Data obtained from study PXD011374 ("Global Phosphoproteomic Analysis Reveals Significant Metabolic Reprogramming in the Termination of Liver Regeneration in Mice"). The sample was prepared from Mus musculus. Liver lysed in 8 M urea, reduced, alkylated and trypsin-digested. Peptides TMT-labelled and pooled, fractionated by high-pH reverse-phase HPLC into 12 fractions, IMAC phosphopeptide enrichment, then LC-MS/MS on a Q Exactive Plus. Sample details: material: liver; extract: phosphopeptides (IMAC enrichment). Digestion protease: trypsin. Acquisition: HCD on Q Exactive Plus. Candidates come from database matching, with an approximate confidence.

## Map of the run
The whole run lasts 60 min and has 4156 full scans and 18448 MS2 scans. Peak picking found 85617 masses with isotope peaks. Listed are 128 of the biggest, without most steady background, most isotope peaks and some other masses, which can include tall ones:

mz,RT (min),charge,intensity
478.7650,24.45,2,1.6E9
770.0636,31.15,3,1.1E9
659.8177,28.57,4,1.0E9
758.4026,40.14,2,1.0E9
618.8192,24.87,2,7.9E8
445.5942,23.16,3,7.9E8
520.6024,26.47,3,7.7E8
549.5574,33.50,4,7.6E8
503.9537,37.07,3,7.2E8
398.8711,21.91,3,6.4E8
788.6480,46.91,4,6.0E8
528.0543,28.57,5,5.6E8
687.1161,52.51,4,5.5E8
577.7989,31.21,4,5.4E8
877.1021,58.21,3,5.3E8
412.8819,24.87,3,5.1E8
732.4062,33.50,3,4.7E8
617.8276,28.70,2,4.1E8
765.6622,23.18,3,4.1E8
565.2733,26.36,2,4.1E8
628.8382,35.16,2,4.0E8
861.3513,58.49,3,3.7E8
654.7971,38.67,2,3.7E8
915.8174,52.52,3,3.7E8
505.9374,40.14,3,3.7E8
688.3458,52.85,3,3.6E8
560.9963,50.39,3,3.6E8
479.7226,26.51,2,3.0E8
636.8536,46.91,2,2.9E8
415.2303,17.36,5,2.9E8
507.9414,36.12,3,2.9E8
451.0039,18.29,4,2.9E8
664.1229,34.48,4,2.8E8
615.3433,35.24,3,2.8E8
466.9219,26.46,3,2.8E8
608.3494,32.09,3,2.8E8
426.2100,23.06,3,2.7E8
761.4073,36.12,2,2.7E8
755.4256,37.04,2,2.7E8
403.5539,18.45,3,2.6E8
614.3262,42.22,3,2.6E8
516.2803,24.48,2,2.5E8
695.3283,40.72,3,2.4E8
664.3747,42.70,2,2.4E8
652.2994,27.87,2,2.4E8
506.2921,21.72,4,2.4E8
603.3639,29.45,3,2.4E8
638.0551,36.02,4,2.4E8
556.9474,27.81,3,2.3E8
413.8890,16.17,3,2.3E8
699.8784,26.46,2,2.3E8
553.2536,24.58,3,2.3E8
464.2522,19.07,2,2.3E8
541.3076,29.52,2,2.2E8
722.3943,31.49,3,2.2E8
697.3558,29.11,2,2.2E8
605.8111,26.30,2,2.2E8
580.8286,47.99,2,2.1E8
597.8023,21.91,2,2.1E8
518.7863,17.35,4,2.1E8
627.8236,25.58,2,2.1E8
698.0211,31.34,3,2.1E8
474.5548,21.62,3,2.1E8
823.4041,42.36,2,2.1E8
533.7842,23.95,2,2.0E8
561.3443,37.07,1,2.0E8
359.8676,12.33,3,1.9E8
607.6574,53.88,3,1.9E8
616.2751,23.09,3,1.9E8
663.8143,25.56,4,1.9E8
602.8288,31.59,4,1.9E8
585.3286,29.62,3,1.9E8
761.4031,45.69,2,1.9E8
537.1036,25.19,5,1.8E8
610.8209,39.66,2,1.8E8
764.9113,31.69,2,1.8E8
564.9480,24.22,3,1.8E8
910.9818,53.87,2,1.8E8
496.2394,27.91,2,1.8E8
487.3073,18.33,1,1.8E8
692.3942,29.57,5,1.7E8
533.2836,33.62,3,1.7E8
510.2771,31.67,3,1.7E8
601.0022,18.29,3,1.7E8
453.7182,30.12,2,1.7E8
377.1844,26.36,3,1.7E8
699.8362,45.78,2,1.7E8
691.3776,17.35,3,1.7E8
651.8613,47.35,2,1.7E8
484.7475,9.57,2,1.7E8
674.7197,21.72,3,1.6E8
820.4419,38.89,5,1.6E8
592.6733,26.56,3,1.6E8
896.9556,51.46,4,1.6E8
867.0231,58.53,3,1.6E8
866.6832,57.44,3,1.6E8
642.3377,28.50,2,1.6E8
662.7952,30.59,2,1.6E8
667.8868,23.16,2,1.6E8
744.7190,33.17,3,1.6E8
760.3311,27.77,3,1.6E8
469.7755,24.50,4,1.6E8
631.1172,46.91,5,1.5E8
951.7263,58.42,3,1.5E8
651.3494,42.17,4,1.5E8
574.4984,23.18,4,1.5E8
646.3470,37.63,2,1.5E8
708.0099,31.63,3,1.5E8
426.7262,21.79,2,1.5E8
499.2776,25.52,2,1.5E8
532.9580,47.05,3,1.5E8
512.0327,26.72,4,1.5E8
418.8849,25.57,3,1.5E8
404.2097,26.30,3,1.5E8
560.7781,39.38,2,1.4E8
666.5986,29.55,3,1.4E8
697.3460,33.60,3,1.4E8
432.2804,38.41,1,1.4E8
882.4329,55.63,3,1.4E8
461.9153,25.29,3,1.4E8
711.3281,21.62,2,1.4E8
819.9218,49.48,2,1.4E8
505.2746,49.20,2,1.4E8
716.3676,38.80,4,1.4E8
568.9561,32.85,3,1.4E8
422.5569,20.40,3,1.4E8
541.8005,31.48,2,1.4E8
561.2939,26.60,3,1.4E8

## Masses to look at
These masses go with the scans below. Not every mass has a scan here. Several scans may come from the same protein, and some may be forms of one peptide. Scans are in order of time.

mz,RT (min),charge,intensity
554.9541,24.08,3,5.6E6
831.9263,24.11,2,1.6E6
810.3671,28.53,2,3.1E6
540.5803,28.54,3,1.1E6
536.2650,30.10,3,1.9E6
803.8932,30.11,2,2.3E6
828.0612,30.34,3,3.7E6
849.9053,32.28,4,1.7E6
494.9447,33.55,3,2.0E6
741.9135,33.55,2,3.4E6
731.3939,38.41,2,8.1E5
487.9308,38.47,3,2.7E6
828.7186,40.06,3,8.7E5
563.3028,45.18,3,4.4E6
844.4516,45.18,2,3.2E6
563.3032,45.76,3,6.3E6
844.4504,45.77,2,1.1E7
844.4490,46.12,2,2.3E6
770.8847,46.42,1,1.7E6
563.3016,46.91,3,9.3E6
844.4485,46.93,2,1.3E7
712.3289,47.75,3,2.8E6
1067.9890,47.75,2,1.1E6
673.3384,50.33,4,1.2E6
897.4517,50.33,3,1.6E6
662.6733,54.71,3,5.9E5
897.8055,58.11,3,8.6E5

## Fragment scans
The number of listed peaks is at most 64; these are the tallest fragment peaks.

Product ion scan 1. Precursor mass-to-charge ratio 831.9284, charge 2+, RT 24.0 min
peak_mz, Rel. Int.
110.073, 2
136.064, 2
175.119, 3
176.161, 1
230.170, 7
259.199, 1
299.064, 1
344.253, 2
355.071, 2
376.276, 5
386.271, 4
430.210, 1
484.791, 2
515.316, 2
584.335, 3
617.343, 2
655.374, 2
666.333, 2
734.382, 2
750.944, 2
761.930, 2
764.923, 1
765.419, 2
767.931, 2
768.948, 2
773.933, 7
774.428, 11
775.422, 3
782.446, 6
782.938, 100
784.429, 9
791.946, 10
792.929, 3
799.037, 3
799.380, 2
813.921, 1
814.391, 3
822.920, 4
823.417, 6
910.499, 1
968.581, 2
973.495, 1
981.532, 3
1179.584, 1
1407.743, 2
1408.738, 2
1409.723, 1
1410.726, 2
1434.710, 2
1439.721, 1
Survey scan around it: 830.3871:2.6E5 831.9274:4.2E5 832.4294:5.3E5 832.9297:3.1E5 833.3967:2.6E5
Match: [TMT6plex]-RES[Phospho]ASSSSSVK[TMT6plex] - very high
From: DNA methyltransferase 1-associated protein 1 (Dmap1, Q9JI44)
Fragment ions: 230.170: whole tag, 376.276: y1, 386.271: b1, 515.316: b2, 584.335: b3-H3PO4, 655.374: b4-H3PO4, 782.938: prec-H3PO4 2+, 822.920: prec-H2O 2+, 823.417: prec-NH3 2+, 910.499: y7, 981.532: y8, 1179.584: y10-H3PO4

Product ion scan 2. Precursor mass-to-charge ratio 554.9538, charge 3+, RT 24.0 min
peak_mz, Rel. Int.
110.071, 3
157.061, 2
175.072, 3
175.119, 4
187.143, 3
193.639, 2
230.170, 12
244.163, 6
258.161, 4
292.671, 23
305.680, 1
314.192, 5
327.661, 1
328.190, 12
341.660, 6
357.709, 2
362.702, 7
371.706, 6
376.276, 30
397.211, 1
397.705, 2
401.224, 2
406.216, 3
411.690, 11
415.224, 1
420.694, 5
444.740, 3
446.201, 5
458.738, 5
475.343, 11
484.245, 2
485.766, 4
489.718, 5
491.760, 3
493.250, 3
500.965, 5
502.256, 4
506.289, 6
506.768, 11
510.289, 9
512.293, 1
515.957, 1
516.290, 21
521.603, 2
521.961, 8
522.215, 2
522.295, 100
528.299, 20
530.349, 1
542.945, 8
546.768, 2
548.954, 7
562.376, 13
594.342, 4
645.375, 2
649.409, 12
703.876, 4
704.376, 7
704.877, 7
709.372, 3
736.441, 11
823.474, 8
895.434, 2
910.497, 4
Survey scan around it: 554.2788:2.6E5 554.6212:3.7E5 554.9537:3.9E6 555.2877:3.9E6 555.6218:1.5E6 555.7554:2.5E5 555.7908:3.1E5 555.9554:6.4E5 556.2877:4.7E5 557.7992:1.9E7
Match: [TMT6plex]-RES[Phospho]ASSSSSVK[TMT6plex] - very high
From: DNA methyltransferase 1-associated protein 1 (Dmap1, Q9JI44)
Fragment ions: 157.061: internal SS-H2O, 175.072: internal SS, 193.639: b1 2+, 230.170: whole tag, 258.161: b2 2+, 292.671: b3-H3PO4 2+, 328.190: b4-H3PO4 2+, 341.660: b3 2+, 371.706: b5-H3PO4 2+, 376.276: y1, 411.690: b5-H2O 2+, 415.224: b6-H3PO4 2+, 420.694: b5 2+, 458.738: b7-H3PO4 2+, 475.343: y2, 502.256: b8-H3PO4 2+, 522.295: prec-H3PO4 3+, 548.954: prec-H2O 3+, 562.376: y3, 649.409: y4, 736.441: y5, 823.474: y6, 910.497: y7

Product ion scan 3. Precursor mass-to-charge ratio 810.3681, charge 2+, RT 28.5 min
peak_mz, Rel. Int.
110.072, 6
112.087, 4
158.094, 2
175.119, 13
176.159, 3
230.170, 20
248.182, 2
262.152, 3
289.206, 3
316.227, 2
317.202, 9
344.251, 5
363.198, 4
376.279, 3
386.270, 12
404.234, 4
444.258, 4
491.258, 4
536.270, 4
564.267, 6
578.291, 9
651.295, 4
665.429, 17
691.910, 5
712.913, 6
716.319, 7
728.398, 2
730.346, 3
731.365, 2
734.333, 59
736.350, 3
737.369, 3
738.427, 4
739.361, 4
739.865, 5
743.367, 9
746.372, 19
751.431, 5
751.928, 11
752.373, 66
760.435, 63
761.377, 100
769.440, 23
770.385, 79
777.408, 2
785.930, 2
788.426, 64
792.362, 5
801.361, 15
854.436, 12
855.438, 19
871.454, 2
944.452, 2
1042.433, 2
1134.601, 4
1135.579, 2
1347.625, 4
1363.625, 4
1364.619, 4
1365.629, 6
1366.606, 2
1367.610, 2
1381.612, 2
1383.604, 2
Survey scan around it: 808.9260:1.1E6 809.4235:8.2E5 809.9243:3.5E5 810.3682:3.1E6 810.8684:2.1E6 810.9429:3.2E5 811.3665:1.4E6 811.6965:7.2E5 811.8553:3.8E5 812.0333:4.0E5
Match: [TMT6plex]-SSC[Carbamidomethyl]ST[Phospho]PLSQTSR - very high
From: Eukaryotic translation initiation factor 4E transporter (Eif4enif1, Q9EST3)
Fragment ions: 112.087: R-NH3 immonium, 158.094: y1-NH3, 175.119: y1, 230.170: whole tag, 262.152: y2, 289.206: a1, 317.202: b1, 363.198: y3, 404.234: b2, 491.258: y4, 536.270: a3, 564.267: b3, 578.291: y5, 651.295: b4, 734.333: b5-H3PO4, 761.377: prec-H3PO4 2+, 788.426: y7, 801.361: prec-H2O 2+, 871.454: y8-H3PO4, 1042.433: b7, 1347.625: b11-H3PO4

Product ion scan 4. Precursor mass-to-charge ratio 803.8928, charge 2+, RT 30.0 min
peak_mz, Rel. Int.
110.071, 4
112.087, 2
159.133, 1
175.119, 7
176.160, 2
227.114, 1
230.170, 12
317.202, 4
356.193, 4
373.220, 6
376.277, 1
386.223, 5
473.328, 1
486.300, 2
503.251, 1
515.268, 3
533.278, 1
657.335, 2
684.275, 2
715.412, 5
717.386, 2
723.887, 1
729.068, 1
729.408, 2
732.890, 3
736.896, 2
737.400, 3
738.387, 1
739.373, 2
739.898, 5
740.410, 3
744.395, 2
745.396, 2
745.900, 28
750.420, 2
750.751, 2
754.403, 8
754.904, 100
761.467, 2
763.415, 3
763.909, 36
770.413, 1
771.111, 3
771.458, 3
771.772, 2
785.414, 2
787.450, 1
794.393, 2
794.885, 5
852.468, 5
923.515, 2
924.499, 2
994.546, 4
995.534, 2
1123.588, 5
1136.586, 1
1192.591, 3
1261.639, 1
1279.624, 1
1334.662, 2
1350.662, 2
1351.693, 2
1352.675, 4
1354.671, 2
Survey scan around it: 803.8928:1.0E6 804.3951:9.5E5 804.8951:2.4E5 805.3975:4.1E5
Match: [TMT6plex]-SS[Phospho]EAAHGATLPTR - very high
From: Spectrin beta chain (Sptbn2, Q68FG2)
Fragment ions: 110.071: H immonium, 112.087: R-NH3 immonium, 175.119: y1, 230.170: whole tag, 317.202: b1, 356.193: y3-NH3, 373.220: y3, 386.223: b2-H3PO4, 486.300: y4, 515.268: b3-H3PO4, 657.335: b5-H3PO4, 684.275: b4, 715.412: y7, 754.904: prec-H3PO4 2+, 794.393: b6-H3PO4, 794.885: prec-H2O 2+, 852.468: y8, 923.515: y9, 994.546: y10, 1123.588: y11, 1136.586: b10-H3PO4, 1192.591: y12-H3PO4

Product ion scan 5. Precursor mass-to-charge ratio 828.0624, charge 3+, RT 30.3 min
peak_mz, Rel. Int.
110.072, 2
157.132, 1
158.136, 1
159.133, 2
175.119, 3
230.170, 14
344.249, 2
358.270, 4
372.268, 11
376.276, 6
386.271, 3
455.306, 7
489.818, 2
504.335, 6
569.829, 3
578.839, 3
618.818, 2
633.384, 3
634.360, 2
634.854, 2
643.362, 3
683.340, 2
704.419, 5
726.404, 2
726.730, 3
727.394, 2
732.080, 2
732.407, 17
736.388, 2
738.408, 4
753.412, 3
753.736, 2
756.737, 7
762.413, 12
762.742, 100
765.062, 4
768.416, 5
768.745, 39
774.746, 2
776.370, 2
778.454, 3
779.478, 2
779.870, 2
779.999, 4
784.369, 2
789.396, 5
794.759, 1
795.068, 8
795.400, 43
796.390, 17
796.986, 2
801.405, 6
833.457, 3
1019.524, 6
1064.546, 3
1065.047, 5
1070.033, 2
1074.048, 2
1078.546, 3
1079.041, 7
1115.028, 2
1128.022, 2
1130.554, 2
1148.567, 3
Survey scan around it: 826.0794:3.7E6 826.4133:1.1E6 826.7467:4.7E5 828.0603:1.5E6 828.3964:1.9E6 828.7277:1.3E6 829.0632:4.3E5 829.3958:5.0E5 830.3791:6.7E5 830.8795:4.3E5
Match: [TMT6plex]-RK[TMT6plex]PS[Phospho]C[Carbamidomethyl]S[Phospho]EGEEAEQK[TMT6plex] - very high
From: DNA repair protein complementing XP-C cells homolog (Xpc, P51612)
Fragment ions: 230.170: whole tag, 372.268: b2 2+, 376.276: y1, 386.271: b1, 455.306: b4-H3PO4 2+, 504.335: y2, 618.818: b6-H3PO4 2+, 633.384: y3, 683.340: b7-H3PO4 2+, 704.419: y4, 776.370: b9-H3PO4 2+, 795.400: prec-H3PO4 3+, 833.457: y5, 1019.524: y7, 1130.554: y8-H2O, 1148.567: y8

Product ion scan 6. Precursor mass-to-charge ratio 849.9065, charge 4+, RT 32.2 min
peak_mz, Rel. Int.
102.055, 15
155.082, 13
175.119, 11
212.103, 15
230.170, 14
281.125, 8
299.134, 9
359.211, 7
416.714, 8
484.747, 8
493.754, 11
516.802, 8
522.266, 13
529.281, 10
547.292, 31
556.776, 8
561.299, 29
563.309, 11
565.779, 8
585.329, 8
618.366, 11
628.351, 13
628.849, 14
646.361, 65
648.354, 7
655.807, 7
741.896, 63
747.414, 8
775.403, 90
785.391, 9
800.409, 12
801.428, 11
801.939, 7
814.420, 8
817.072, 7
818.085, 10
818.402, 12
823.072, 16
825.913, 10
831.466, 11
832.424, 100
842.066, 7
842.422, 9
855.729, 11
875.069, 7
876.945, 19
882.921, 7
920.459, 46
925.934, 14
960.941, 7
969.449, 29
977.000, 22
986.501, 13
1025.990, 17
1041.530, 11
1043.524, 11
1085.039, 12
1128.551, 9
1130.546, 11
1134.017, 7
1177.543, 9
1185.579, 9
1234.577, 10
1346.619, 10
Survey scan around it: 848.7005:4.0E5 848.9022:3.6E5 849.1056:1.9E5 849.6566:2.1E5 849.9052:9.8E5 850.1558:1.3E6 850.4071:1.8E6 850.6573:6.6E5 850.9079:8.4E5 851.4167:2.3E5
Match: [TMT6plex]-ETSVEGPGGSSELSSNS[Phospho]PESHNK[TMT6plex]PTTSR - moderate / [TMT6plex]-ETSVEGPGGSSELSS[Phospho]NSPESHNK[TMT6plex]PTTSR - very low
From: DNA repair protein complementing XP-C cells homolog (Xpc, P51612)
Fragment ions, assuming the first: 102.055: E immonium, 155.082: internal GP, 175.119: y1, 212.103: internal GPG, 230.170: whole tag, 299.134: internal PGGS, 359.211: b1, 516.802: y7 2+, 529.281: b3-H2O, 547.292: b3, 561.299: y5, 585.329: y8 2+, 618.366: a4, 628.351: b4-H2O, 628.849: y9 2+, 646.361: b4, 741.896: y11 2+, 775.403: b5, 814.420: b6-H2O, 832.424: b6, 855.729: y22 3+, 876.945: y14-H3PO4 2+, 920.459: y15-H3PO4 2+, 925.934: y14 2+, 960.941: y15-NH3 2+, 969.449: y15 2+, 977.000: y16-H3PO4 2+, 986.501: b8, 1025.990: y16 2+, 1041.530: y17-H3PO4 2+, 1043.524: b9, 1085.039: y18-H3PO4 2+, 1128.551: y19-H3PO4 2+, 1130.546: b10, 1177.543: y19 2+, 1185.579: y21-H3PO4 2+, 1346.619: b12

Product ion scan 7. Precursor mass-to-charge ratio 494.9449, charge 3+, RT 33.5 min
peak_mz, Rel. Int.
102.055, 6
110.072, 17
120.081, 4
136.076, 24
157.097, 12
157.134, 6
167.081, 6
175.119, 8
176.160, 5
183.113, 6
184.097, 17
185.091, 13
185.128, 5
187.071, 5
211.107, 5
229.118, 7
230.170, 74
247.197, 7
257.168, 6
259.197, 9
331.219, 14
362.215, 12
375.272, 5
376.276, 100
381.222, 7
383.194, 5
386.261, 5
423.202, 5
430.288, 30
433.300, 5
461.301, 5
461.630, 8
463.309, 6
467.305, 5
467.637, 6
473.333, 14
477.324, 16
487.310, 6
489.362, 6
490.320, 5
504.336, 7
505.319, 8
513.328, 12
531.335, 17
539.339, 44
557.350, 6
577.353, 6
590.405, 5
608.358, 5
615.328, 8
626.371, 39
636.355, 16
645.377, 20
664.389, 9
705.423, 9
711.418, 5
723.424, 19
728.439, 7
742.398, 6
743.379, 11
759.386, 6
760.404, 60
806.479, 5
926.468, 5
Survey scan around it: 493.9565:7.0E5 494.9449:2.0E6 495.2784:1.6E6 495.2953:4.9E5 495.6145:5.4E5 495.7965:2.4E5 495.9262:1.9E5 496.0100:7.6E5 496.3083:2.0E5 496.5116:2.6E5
Match: [TMT6plex]-TVTNDPSYK[TMT6plex] - very high
From: UDP-glucuronosyltransferase (Ugt2b34, Q8K154)
Fragment ions: 136.076: Y immonium, 157.097: internal PS-CO, 167.081: internal PS-H2O, 185.091: internal PS, 230.170: whole tag, 331.219: b1, 362.215: y4 2+, 376.276: y1, 430.288: b2, 513.328: b3-H2O, 531.335: b3, 539.339: y2, 608.358: y3-H2O, 626.371: y3, 645.377: b4, 723.424: y4, 742.398: b5-H2O, 743.379: b5-NH3, 760.404: b5

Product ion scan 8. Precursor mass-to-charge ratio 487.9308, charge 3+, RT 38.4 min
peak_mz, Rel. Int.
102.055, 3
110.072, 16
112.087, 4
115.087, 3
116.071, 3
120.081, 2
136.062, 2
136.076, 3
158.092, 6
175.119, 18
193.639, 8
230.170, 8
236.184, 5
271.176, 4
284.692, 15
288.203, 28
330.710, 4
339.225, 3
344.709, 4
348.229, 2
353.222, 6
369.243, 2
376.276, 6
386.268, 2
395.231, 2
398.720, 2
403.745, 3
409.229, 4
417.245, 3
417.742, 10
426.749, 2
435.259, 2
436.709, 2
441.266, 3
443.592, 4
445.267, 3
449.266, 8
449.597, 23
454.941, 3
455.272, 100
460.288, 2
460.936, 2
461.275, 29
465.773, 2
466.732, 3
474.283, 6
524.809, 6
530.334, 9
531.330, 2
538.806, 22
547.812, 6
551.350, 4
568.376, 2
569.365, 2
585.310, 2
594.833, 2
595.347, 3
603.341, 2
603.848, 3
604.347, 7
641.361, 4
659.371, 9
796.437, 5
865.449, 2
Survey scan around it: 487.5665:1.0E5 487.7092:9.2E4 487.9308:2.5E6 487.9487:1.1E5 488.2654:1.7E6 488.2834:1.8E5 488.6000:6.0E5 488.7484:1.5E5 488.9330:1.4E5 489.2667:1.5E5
Match: [TMT6plex]-RLS[Phospho]HELELR - very high
From: Spectrin beta chain (Sptbn2, Q68FG2)
Fragment ions: 102.055: E immonium, 110.072: H immonium, 112.087: R-NH3 immonium, 158.092: y1-NH3, 175.119: y1, 193.639: b1 2+, 230.170: whole tag, 271.176: y2-NH3, 284.692: b3-H3PO4 2+, 288.203: y2, 353.222: b4-H3PO4 2+, 386.268: b1, 398.720: y6 2+, 417.245: y3, 417.742: b5-H3PO4 2+, 455.272: prec-H3PO4 3+, 466.732: b5 2+, 474.283: b6-H3PO4 2+, 530.334: y4, 538.806: b7-H3PO4 2+, 568.376: b3-H3PO4, 595.347: b8-H3PO4 2+, 641.361: y5-H2O, 659.371: y5, 796.437: y6, 865.449: y7-H3PO4

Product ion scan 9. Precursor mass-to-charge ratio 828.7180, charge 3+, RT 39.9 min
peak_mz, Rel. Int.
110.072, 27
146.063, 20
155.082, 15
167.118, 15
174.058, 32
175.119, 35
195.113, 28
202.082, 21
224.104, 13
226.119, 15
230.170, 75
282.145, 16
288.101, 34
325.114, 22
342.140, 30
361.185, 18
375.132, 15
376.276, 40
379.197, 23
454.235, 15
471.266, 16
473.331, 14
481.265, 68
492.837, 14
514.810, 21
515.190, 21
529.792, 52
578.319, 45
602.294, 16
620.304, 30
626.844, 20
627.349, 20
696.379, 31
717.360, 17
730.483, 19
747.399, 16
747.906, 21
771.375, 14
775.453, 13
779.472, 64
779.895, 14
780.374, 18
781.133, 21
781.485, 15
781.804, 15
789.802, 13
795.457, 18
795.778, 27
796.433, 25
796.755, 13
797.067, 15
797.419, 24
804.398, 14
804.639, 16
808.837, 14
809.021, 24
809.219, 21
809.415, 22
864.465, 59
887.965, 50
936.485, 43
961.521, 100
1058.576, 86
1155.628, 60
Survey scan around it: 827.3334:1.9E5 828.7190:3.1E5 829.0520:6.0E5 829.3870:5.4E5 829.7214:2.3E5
Match: [Acetyl]-MNSGT[Phospho]PPPSPSGPPPPPAPQPQAR - high / [Acetyl]-MNS[Phospho]GTPPPSPSGPPPPPAPQPQAR - very low
From: Wolframin (Wfs1, P56695)
Fragment ions, assuming the first: 146.063: a1, 155.082: internal GP, 167.118: internal PP-CO, 174.058: b1, 175.119: y1, 195.113: internal PP, 202.082: internal NS, 226.119: internal PQ, 282.145: internal PPS, 288.101: b2, 375.132: b3, 379.197: internal PPPS, 471.266: y4, 481.265: y9 2+, 515.190: b5-H3PO4, 529.792: y10 2+, 578.319: y11 2+, 626.844: y12 2+, 627.349: y12 2+ isotope, 696.379: y6, 747.399: y15 2+, 747.906: y15 2+ isotope, 864.465: y8, 887.965: y18 2+, 936.485: y19 2+, 961.521: y9, 1058.576: y10, 1155.628: y11

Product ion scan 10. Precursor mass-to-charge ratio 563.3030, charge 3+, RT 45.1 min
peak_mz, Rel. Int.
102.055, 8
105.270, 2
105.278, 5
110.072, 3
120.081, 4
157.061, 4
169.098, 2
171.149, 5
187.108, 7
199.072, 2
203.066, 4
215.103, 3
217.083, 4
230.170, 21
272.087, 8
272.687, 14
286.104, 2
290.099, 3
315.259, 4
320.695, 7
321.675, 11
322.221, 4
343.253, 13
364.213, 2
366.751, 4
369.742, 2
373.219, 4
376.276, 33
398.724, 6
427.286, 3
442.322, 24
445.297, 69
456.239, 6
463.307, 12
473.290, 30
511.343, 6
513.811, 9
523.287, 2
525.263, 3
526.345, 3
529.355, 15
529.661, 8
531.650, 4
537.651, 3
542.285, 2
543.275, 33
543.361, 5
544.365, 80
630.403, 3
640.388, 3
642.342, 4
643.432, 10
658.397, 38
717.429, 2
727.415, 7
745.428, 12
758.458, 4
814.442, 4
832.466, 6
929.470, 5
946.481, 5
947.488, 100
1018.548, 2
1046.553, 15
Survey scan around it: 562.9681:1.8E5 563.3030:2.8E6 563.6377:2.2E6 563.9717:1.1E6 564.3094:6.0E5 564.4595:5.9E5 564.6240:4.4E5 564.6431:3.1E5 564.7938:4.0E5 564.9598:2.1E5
Match: [TMT6plex]-LVSESSDVVS[Phospho]K[TMT6plex] - very high
From: Keratin, type II cytoskeletal 8 (Krt8, P11679) (or a close relative)
Fragment ions: 102.055: E immonium, 169.098: internal VS-H2O, 187.108: internal VS, 199.072: internal SE-H2O, 203.066: internal SD, 215.103: internal DV, 217.083: internal SE, 230.170: whole tag, 272.087: internal SSD-H2O, 272.687: y3-H3PO4 2+, 290.099: internal SSD, 315.259: a1, 321.675: y3 2+, 322.221: y4-H3PO4 2+, 343.253: b1, 376.276: y1, 442.322: b2, 445.297: y2-H3PO4, 511.343: b3-H2O, 525.263: y2-H2O, 529.355: b3, 543.275: y2, 544.365: y3-H3PO4, 630.403: a4, 640.388: b4-H2O, 642.342: y3, 643.432: y4-H3PO4, 658.397: b4, 717.429: a5, 727.415: b5-H2O, 745.428: b5, 758.458: y5-H3PO4, 832.466: b6, 929.470: b7-H2O, 947.488: b7, 1046.553: b8

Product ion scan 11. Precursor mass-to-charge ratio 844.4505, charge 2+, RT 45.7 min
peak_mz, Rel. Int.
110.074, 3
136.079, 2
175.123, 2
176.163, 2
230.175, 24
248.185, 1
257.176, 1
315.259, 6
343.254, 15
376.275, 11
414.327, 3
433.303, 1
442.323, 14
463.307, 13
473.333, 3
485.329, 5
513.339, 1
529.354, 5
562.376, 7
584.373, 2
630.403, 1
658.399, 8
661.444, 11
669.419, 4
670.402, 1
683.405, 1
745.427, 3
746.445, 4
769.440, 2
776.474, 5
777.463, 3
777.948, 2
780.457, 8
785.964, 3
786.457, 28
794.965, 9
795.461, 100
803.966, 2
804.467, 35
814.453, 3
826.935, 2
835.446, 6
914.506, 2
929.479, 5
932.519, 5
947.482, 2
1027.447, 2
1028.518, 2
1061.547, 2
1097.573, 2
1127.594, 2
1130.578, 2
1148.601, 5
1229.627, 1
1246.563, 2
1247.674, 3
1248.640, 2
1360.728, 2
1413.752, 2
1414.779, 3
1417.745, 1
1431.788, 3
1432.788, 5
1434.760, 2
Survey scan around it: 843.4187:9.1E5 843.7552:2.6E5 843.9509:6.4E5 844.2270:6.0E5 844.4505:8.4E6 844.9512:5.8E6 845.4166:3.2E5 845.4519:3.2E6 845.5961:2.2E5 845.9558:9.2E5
Same neutral mass as scan 10, in a different charge state. A modification may sit on another residue here, which would move the fragments between the two sites. Recurring here: that scan's b1, b2, b3, b4, b5 and y1.
Match: [TMT6plex]-LVSESS[Phospho]DVVSK[TMT6plex] - high
From: Keratin, type II cytoskeletal 8 (Krt8, P11679) (or a close relative)
Fragment ions: 315.259: a1, 343.254: b1, 376.275: y1, 414.327: a2, 442.323: b2, 463.307: y2, 529.354: b3, 562.376: y3, 630.403: a4, 658.399: b4, 661.444: y4, 745.427: b5, 776.474: y5, 795.461: prec-H3PO4 2+, 814.453: b6-H3PO4, 835.446: prec-H2O 2+, 929.479: b7-H3PO4, 932.519: y7-H3PO4, 1027.447: b7, 1148.601: y9-H3PO4, 1246.563: y9, 1247.674: y10-H3PO4

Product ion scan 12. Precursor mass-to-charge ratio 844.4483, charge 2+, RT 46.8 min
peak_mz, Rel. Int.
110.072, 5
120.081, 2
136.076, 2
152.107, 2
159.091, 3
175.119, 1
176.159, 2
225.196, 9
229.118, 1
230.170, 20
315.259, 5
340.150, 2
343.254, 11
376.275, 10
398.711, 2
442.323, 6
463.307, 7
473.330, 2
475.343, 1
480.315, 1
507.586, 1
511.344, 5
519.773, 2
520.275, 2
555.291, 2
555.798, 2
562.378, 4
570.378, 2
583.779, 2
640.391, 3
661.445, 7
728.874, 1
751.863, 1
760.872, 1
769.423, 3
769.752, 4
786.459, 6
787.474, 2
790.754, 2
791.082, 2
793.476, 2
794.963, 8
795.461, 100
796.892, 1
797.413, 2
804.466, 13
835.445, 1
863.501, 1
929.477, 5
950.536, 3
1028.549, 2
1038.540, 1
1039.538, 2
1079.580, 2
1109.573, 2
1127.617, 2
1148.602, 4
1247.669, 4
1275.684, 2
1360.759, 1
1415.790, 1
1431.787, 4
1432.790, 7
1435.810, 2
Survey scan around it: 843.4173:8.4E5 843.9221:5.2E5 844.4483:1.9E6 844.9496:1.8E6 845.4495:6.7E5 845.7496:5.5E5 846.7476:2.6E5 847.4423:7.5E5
The same precursor as scan 11. A modification may sit on another residue here, which would move the fragments between the two sites. Shared peaks include that scan's b1, b2, y1, y2, y3 and y4.
Match: [TMT6plex]-LVS[Phospho]ESSDVVSK[TMT6plex] - very high
From: Keratin, type II cytoskeletal 8 (Krt8, P11679) (or a close relative)
Fragment ions: 230.170: whole tag, 315.259: a1, 343.254: b1, 376.275: y1, 442.323: b2, 463.307: y2, 511.344: b3-H3PO4, 562.378: y3, 640.391: b4-H3PO4, 661.445: y4, 795.461: prec-H3PO4 2+, 835.445: prec-H2O 2+, 863.501: y6, 929.477: b7-H3PO4, 950.536: y7, 1028.549: b8-H3PO4, 1079.580: y8, 1127.617: b9-H3PO4, 1148.602: y9-H3PO4, 1247.669: y10-H3PO4

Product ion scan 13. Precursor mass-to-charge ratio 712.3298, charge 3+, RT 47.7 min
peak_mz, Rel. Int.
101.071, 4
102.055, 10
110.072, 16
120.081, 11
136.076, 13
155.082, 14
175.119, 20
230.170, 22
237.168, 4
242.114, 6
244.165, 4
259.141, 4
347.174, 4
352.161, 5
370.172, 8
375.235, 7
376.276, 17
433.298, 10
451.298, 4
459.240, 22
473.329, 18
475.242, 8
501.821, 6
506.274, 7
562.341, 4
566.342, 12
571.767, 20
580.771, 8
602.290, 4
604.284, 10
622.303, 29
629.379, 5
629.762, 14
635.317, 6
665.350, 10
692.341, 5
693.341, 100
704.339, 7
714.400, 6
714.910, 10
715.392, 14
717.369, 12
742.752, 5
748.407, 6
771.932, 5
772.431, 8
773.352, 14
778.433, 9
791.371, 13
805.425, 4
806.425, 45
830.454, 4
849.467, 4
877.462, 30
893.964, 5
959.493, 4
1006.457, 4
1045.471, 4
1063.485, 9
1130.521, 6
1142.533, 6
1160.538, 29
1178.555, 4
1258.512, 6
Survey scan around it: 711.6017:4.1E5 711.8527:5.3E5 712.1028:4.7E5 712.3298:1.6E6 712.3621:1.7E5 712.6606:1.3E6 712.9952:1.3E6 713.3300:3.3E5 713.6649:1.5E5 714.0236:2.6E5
Match: [TMT6plex]-GGDYALAPGSQSS[Phospho]EMSLR - high / [TMT6plex]-GGDYALAPGSQS[Phospho]SEMSLR - very low
From: H-2 class I histocompatibility antigen, D-B alpha chain (H2-D1, P01899) (or a close relative)
Fragment ions, assuming the first: 101.071: Q immonium, 102.055: E immonium, 136.076: Y immonium, 155.082: internal PG, 175.119: y1, 230.170: whole tag, 242.114: internal PGS, 370.172: internal PGSQ, 375.235: y3, 459.240: b3, 506.274: y4, 580.771: y11-H3PO4 2+, 622.303: b4, 629.762: y11 2+, 635.317: y5, 665.350: a5, 693.341: b5, 704.339: y6-H3PO4, 778.433: a6, 791.371: y7-H3PO4, 806.425: b6, 849.467: a7, 877.462: b7, 1006.457: y9-H3PO4, 1063.485: y10-H3PO4, 1160.538: y11-H3PO4, 1258.512: y11

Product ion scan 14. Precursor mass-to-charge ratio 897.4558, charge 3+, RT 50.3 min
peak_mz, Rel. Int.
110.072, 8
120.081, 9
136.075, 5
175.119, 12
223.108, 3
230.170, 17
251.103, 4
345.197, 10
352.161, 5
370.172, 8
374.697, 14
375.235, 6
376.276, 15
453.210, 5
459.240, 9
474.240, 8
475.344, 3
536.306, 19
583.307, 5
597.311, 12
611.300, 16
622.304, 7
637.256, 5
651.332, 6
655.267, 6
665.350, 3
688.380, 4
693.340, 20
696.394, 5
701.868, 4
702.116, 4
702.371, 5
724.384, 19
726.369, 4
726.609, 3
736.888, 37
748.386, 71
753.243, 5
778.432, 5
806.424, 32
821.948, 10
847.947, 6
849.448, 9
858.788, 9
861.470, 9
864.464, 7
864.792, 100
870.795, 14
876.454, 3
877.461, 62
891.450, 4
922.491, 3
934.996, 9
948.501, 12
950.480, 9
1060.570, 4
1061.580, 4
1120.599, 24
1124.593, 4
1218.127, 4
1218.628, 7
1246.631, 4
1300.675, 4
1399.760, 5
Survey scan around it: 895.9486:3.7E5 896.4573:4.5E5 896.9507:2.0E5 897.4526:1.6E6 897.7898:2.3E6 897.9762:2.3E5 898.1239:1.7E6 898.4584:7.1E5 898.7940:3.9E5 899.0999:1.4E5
Match: [TMT6plex]-GGDYALAPGSQSSEMSLRDC[Carbamidomethyl]K[TMT6plex] as its M+3 isotope - high
From: H-2 class I histocompatibility antigen, D-B alpha chain (H2-D1, P01899) (or a close relative)
Fragment ions: 136.075: Y immonium, 230.170: whole tag, 370.172: internal PGSQ, 376.276: y1, 459.240: b3, 536.306: y2, 622.304: b4, 651.332: y3, 665.350: a5, 693.340: b5, 778.432: a6, 806.424: b6, 877.461: b7, 1218.628: a11, 1246.631: b11

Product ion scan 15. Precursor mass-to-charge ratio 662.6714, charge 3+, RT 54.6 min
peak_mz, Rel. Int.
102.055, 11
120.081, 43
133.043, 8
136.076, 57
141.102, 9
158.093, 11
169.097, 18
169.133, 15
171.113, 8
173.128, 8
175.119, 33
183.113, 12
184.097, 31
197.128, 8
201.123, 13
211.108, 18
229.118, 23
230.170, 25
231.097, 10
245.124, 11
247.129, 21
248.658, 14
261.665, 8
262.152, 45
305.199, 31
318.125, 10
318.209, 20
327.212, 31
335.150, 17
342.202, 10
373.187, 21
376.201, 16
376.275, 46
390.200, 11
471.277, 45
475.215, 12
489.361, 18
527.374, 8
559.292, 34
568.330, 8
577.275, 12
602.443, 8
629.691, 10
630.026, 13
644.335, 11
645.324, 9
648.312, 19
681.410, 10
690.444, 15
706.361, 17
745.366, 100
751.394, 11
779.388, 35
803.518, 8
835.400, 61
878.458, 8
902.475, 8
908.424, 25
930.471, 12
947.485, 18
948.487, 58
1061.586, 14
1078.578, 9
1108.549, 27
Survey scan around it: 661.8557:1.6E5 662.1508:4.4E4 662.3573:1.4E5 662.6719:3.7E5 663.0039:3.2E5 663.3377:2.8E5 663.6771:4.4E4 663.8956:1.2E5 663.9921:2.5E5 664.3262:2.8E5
Match: [TMT6plex]-ATS[Phospho]PLVSLYPALEC[Carbamidomethyl]R - high / [TMT6plex]-AT[Phospho]SPLVSLYPALEC[Carbamidomethyl]R - very low
From: OTU domain-containing protein 5 (Otud5, Q3U2S4)
Fragment ions, assuming the first: 102.055: E immonium, 133.043: C(cam) immonium, 136.076: Y immonium, 158.093: y1-NH3, 175.119: y1, 230.170: whole tag, 318.125: y2-NH3, 335.150: y2, 373.187: y6 2+, 471.277: b3-H3PO4, 568.330: b4-H3PO4, 577.275: y4, 648.312: y5, 681.410: b5-H3PO4, 745.366: y6, 751.394: a5, 779.388: b5, 878.458: b6, 908.424: y7, 947.485: b7-H2O, 1078.578: b8, 1108.549: y9

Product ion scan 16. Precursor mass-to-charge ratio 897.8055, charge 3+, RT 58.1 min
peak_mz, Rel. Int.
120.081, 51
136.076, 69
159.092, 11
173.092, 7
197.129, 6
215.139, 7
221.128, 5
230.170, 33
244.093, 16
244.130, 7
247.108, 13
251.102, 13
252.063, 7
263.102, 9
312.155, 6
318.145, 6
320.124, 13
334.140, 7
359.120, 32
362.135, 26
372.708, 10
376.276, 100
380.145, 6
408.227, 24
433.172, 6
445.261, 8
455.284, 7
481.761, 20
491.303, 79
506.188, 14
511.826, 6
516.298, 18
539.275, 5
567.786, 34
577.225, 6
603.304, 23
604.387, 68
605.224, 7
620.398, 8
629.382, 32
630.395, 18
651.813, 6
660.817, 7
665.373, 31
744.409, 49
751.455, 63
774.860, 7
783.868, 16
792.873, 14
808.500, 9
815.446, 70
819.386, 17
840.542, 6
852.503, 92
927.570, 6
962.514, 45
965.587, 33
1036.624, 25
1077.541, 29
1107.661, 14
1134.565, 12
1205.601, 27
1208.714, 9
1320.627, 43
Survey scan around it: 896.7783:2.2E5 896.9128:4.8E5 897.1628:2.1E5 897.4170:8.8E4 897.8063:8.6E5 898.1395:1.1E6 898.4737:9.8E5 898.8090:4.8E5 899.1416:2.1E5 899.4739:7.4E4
Match: [TMT6plex]-SQALDAFDGADYTAAITFLDK[TMT6plex] - very high
From: DnaJ homolog subfamily C member 3 (Dnajc3, Q91YW3)
Fragment ions: 120.081: F immonium, 136.076: Y immonium, 173.092: internal TA, 197.129: internal IT-H2O, 215.139: internal IT, 230.170: whole tag, 244.093: internal DGA, 244.130: internal TAA, 263.102: internal FD, 320.124: internal FDG, 334.140: internal DAF, 359.120: internal DGAD, 362.135: internal DYT-H2O, 376.276: y1, 380.145: internal DYT, 445.261: b2, 491.303: y2, 516.298: b3, 604.387: y3, 629.382: b4, 744.409: b5, 751.455: y4, 815.446: b6, 852.503: y5, 962.514: b7, 965.587: y6, 1036.624: y7, 1077.541: b8, 1107.661: y8, 1134.565: b9, 1205.601: b10, 1208.714: y9, 1320.627: b11

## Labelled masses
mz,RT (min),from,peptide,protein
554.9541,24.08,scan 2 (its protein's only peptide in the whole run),[TMT6plex]-RES[Phospho]ASSSSSVK[TMT6plex],Dmap1 (rests on one peptide)
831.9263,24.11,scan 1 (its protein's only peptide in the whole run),[TMT6plex]-RES[Phospho]ASSSSSVK[TMT6plex],Dmap1 (rests on one peptide)
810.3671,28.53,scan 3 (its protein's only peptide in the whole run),[TMT6plex]-SSC[Carbamidomethyl]ST[Phospho]PLSQTSR,Eif4enif1 (rests on one peptide)
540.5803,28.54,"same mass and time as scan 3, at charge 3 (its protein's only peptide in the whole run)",[TMT6plex]-SSC[Carbamidomethyl]ST[Phospho]PLSQTSR,Eif4enif1 (rests on one peptide)
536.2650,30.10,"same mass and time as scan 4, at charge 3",[TMT6plex]-SS[Phospho]EAAHGATLPTR,Sptbn2
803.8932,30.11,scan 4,[TMT6plex]-SS[Phospho]EAAHGATLPTR,Sptbn2
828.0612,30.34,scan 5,[TMT6plex]-RK[TMT6plex]PS[Phospho]C[Carbamidomethyl]S[Phospho]EGEEAEQK[TMT6plex],Xpc
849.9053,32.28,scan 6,[TMT6plex]-ETSVEGPGGSSELSSNS[Phospho]PESHNK[TMT6plex]PTTSR (site uncertain),Xpc
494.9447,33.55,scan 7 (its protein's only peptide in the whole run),[TMT6plex]-TVTNDPSYK[TMT6plex],Ugt2b34 (rests on one peptide)
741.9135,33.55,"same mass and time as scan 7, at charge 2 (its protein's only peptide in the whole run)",[TMT6plex]-TVTNDPSYK[TMT6plex],Ugt2b34 (rests on one peptide)
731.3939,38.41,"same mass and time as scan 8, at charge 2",[TMT6plex]-RLS[Phospho]HELELR,Sptbn2
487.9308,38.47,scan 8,[TMT6plex]-RLS[Phospho]HELELR,Sptbn2
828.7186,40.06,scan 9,[Acetyl]-MNSGT[Phospho]PPPSPSGPPPPPAPQPQAR (site uncertain),Wfs1
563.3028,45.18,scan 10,[TMT6plex]-LVSESSDVVS[Phospho]K[TMT6plex],Krt8 (or a close relative)
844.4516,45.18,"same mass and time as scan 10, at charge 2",[TMT6plex]-LVSESSDVVS[Phospho]K[TMT6plex],Krt8 (or a close relative)
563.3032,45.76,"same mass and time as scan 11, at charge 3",[TMT6plex]-LVSESS[Phospho]DVVSK[TMT6plex],Krt8 (or a close relative)
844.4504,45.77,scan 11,[TMT6plex]-LVSESS[Phospho]DVVSK[TMT6plex],Krt8 (or a close relative)
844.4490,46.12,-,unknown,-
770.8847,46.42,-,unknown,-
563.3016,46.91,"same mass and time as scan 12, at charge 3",[TMT6plex]-LVS[Phospho]ESSDVVSK[TMT6plex],Krt8 (or a close relative)
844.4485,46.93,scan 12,[TMT6plex]-LVS[Phospho]ESSDVVSK[TMT6plex],Krt8 (or a close relative)
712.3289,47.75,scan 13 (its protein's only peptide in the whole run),[TMT6plex]-GGDYALAPGSQSS[Phospho]EMSLR (site uncertain),H2-D1 (or a close relative) (rests on one peptide)
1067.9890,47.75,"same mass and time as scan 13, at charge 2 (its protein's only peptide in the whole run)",[TMT6plex]-GGDYALAPGSQSS[Phospho]EMSLR (site uncertain),H2-D1 (or a close relative) (rests on one peptide)
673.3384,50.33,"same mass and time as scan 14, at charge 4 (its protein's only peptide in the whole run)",[TMT6plex]-GGDYALAPGSQSSEMSLRDC[Carbamidomethyl]K[TMT6plex] as its M+3 isotope,H2-D1 (or a close relative) (rests on one peptide)
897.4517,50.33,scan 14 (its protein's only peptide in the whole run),[TMT6plex]-GGDYALAPGSQSSEMSLRDC[Carbamidomethyl]K[TMT6plex] as its M+3 isotope,H2-D1 (or a close relative) (rests on one peptide)
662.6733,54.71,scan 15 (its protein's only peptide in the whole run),[TMT6plex]-ATS[Phospho]PLVSLYPALEC[Carbamidomethyl]R (site uncertain),Otud5 (rests on one peptide)
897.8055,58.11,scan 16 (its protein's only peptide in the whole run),[TMT6plex]-SQALDAFDGADYTAAITFLDK[TMT6plex],Dnajc3 (rests on one peptide)

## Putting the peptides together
- Scans 4 and 8: 2 peptides of Spectrin beta chain (Sptbn2, Q68FG2). These scans cover residues 1572-1580 and 2199-2211 of its 2388 residues.
- Scans 5 and 6: 2 peptides of DNA repair protein complementing XP-C cells homolog (Xpc, P51612). These scans cover residues 333-360 and 392-405 of its 930 residues.
- Scans 13 and 14: 2 peptides of H-2 class I histocompatibility antigen, D-B alpha chain (H2-D1, P01899). These scans cover residues 341-361 of its 362 residues. Each could also come from a close relative.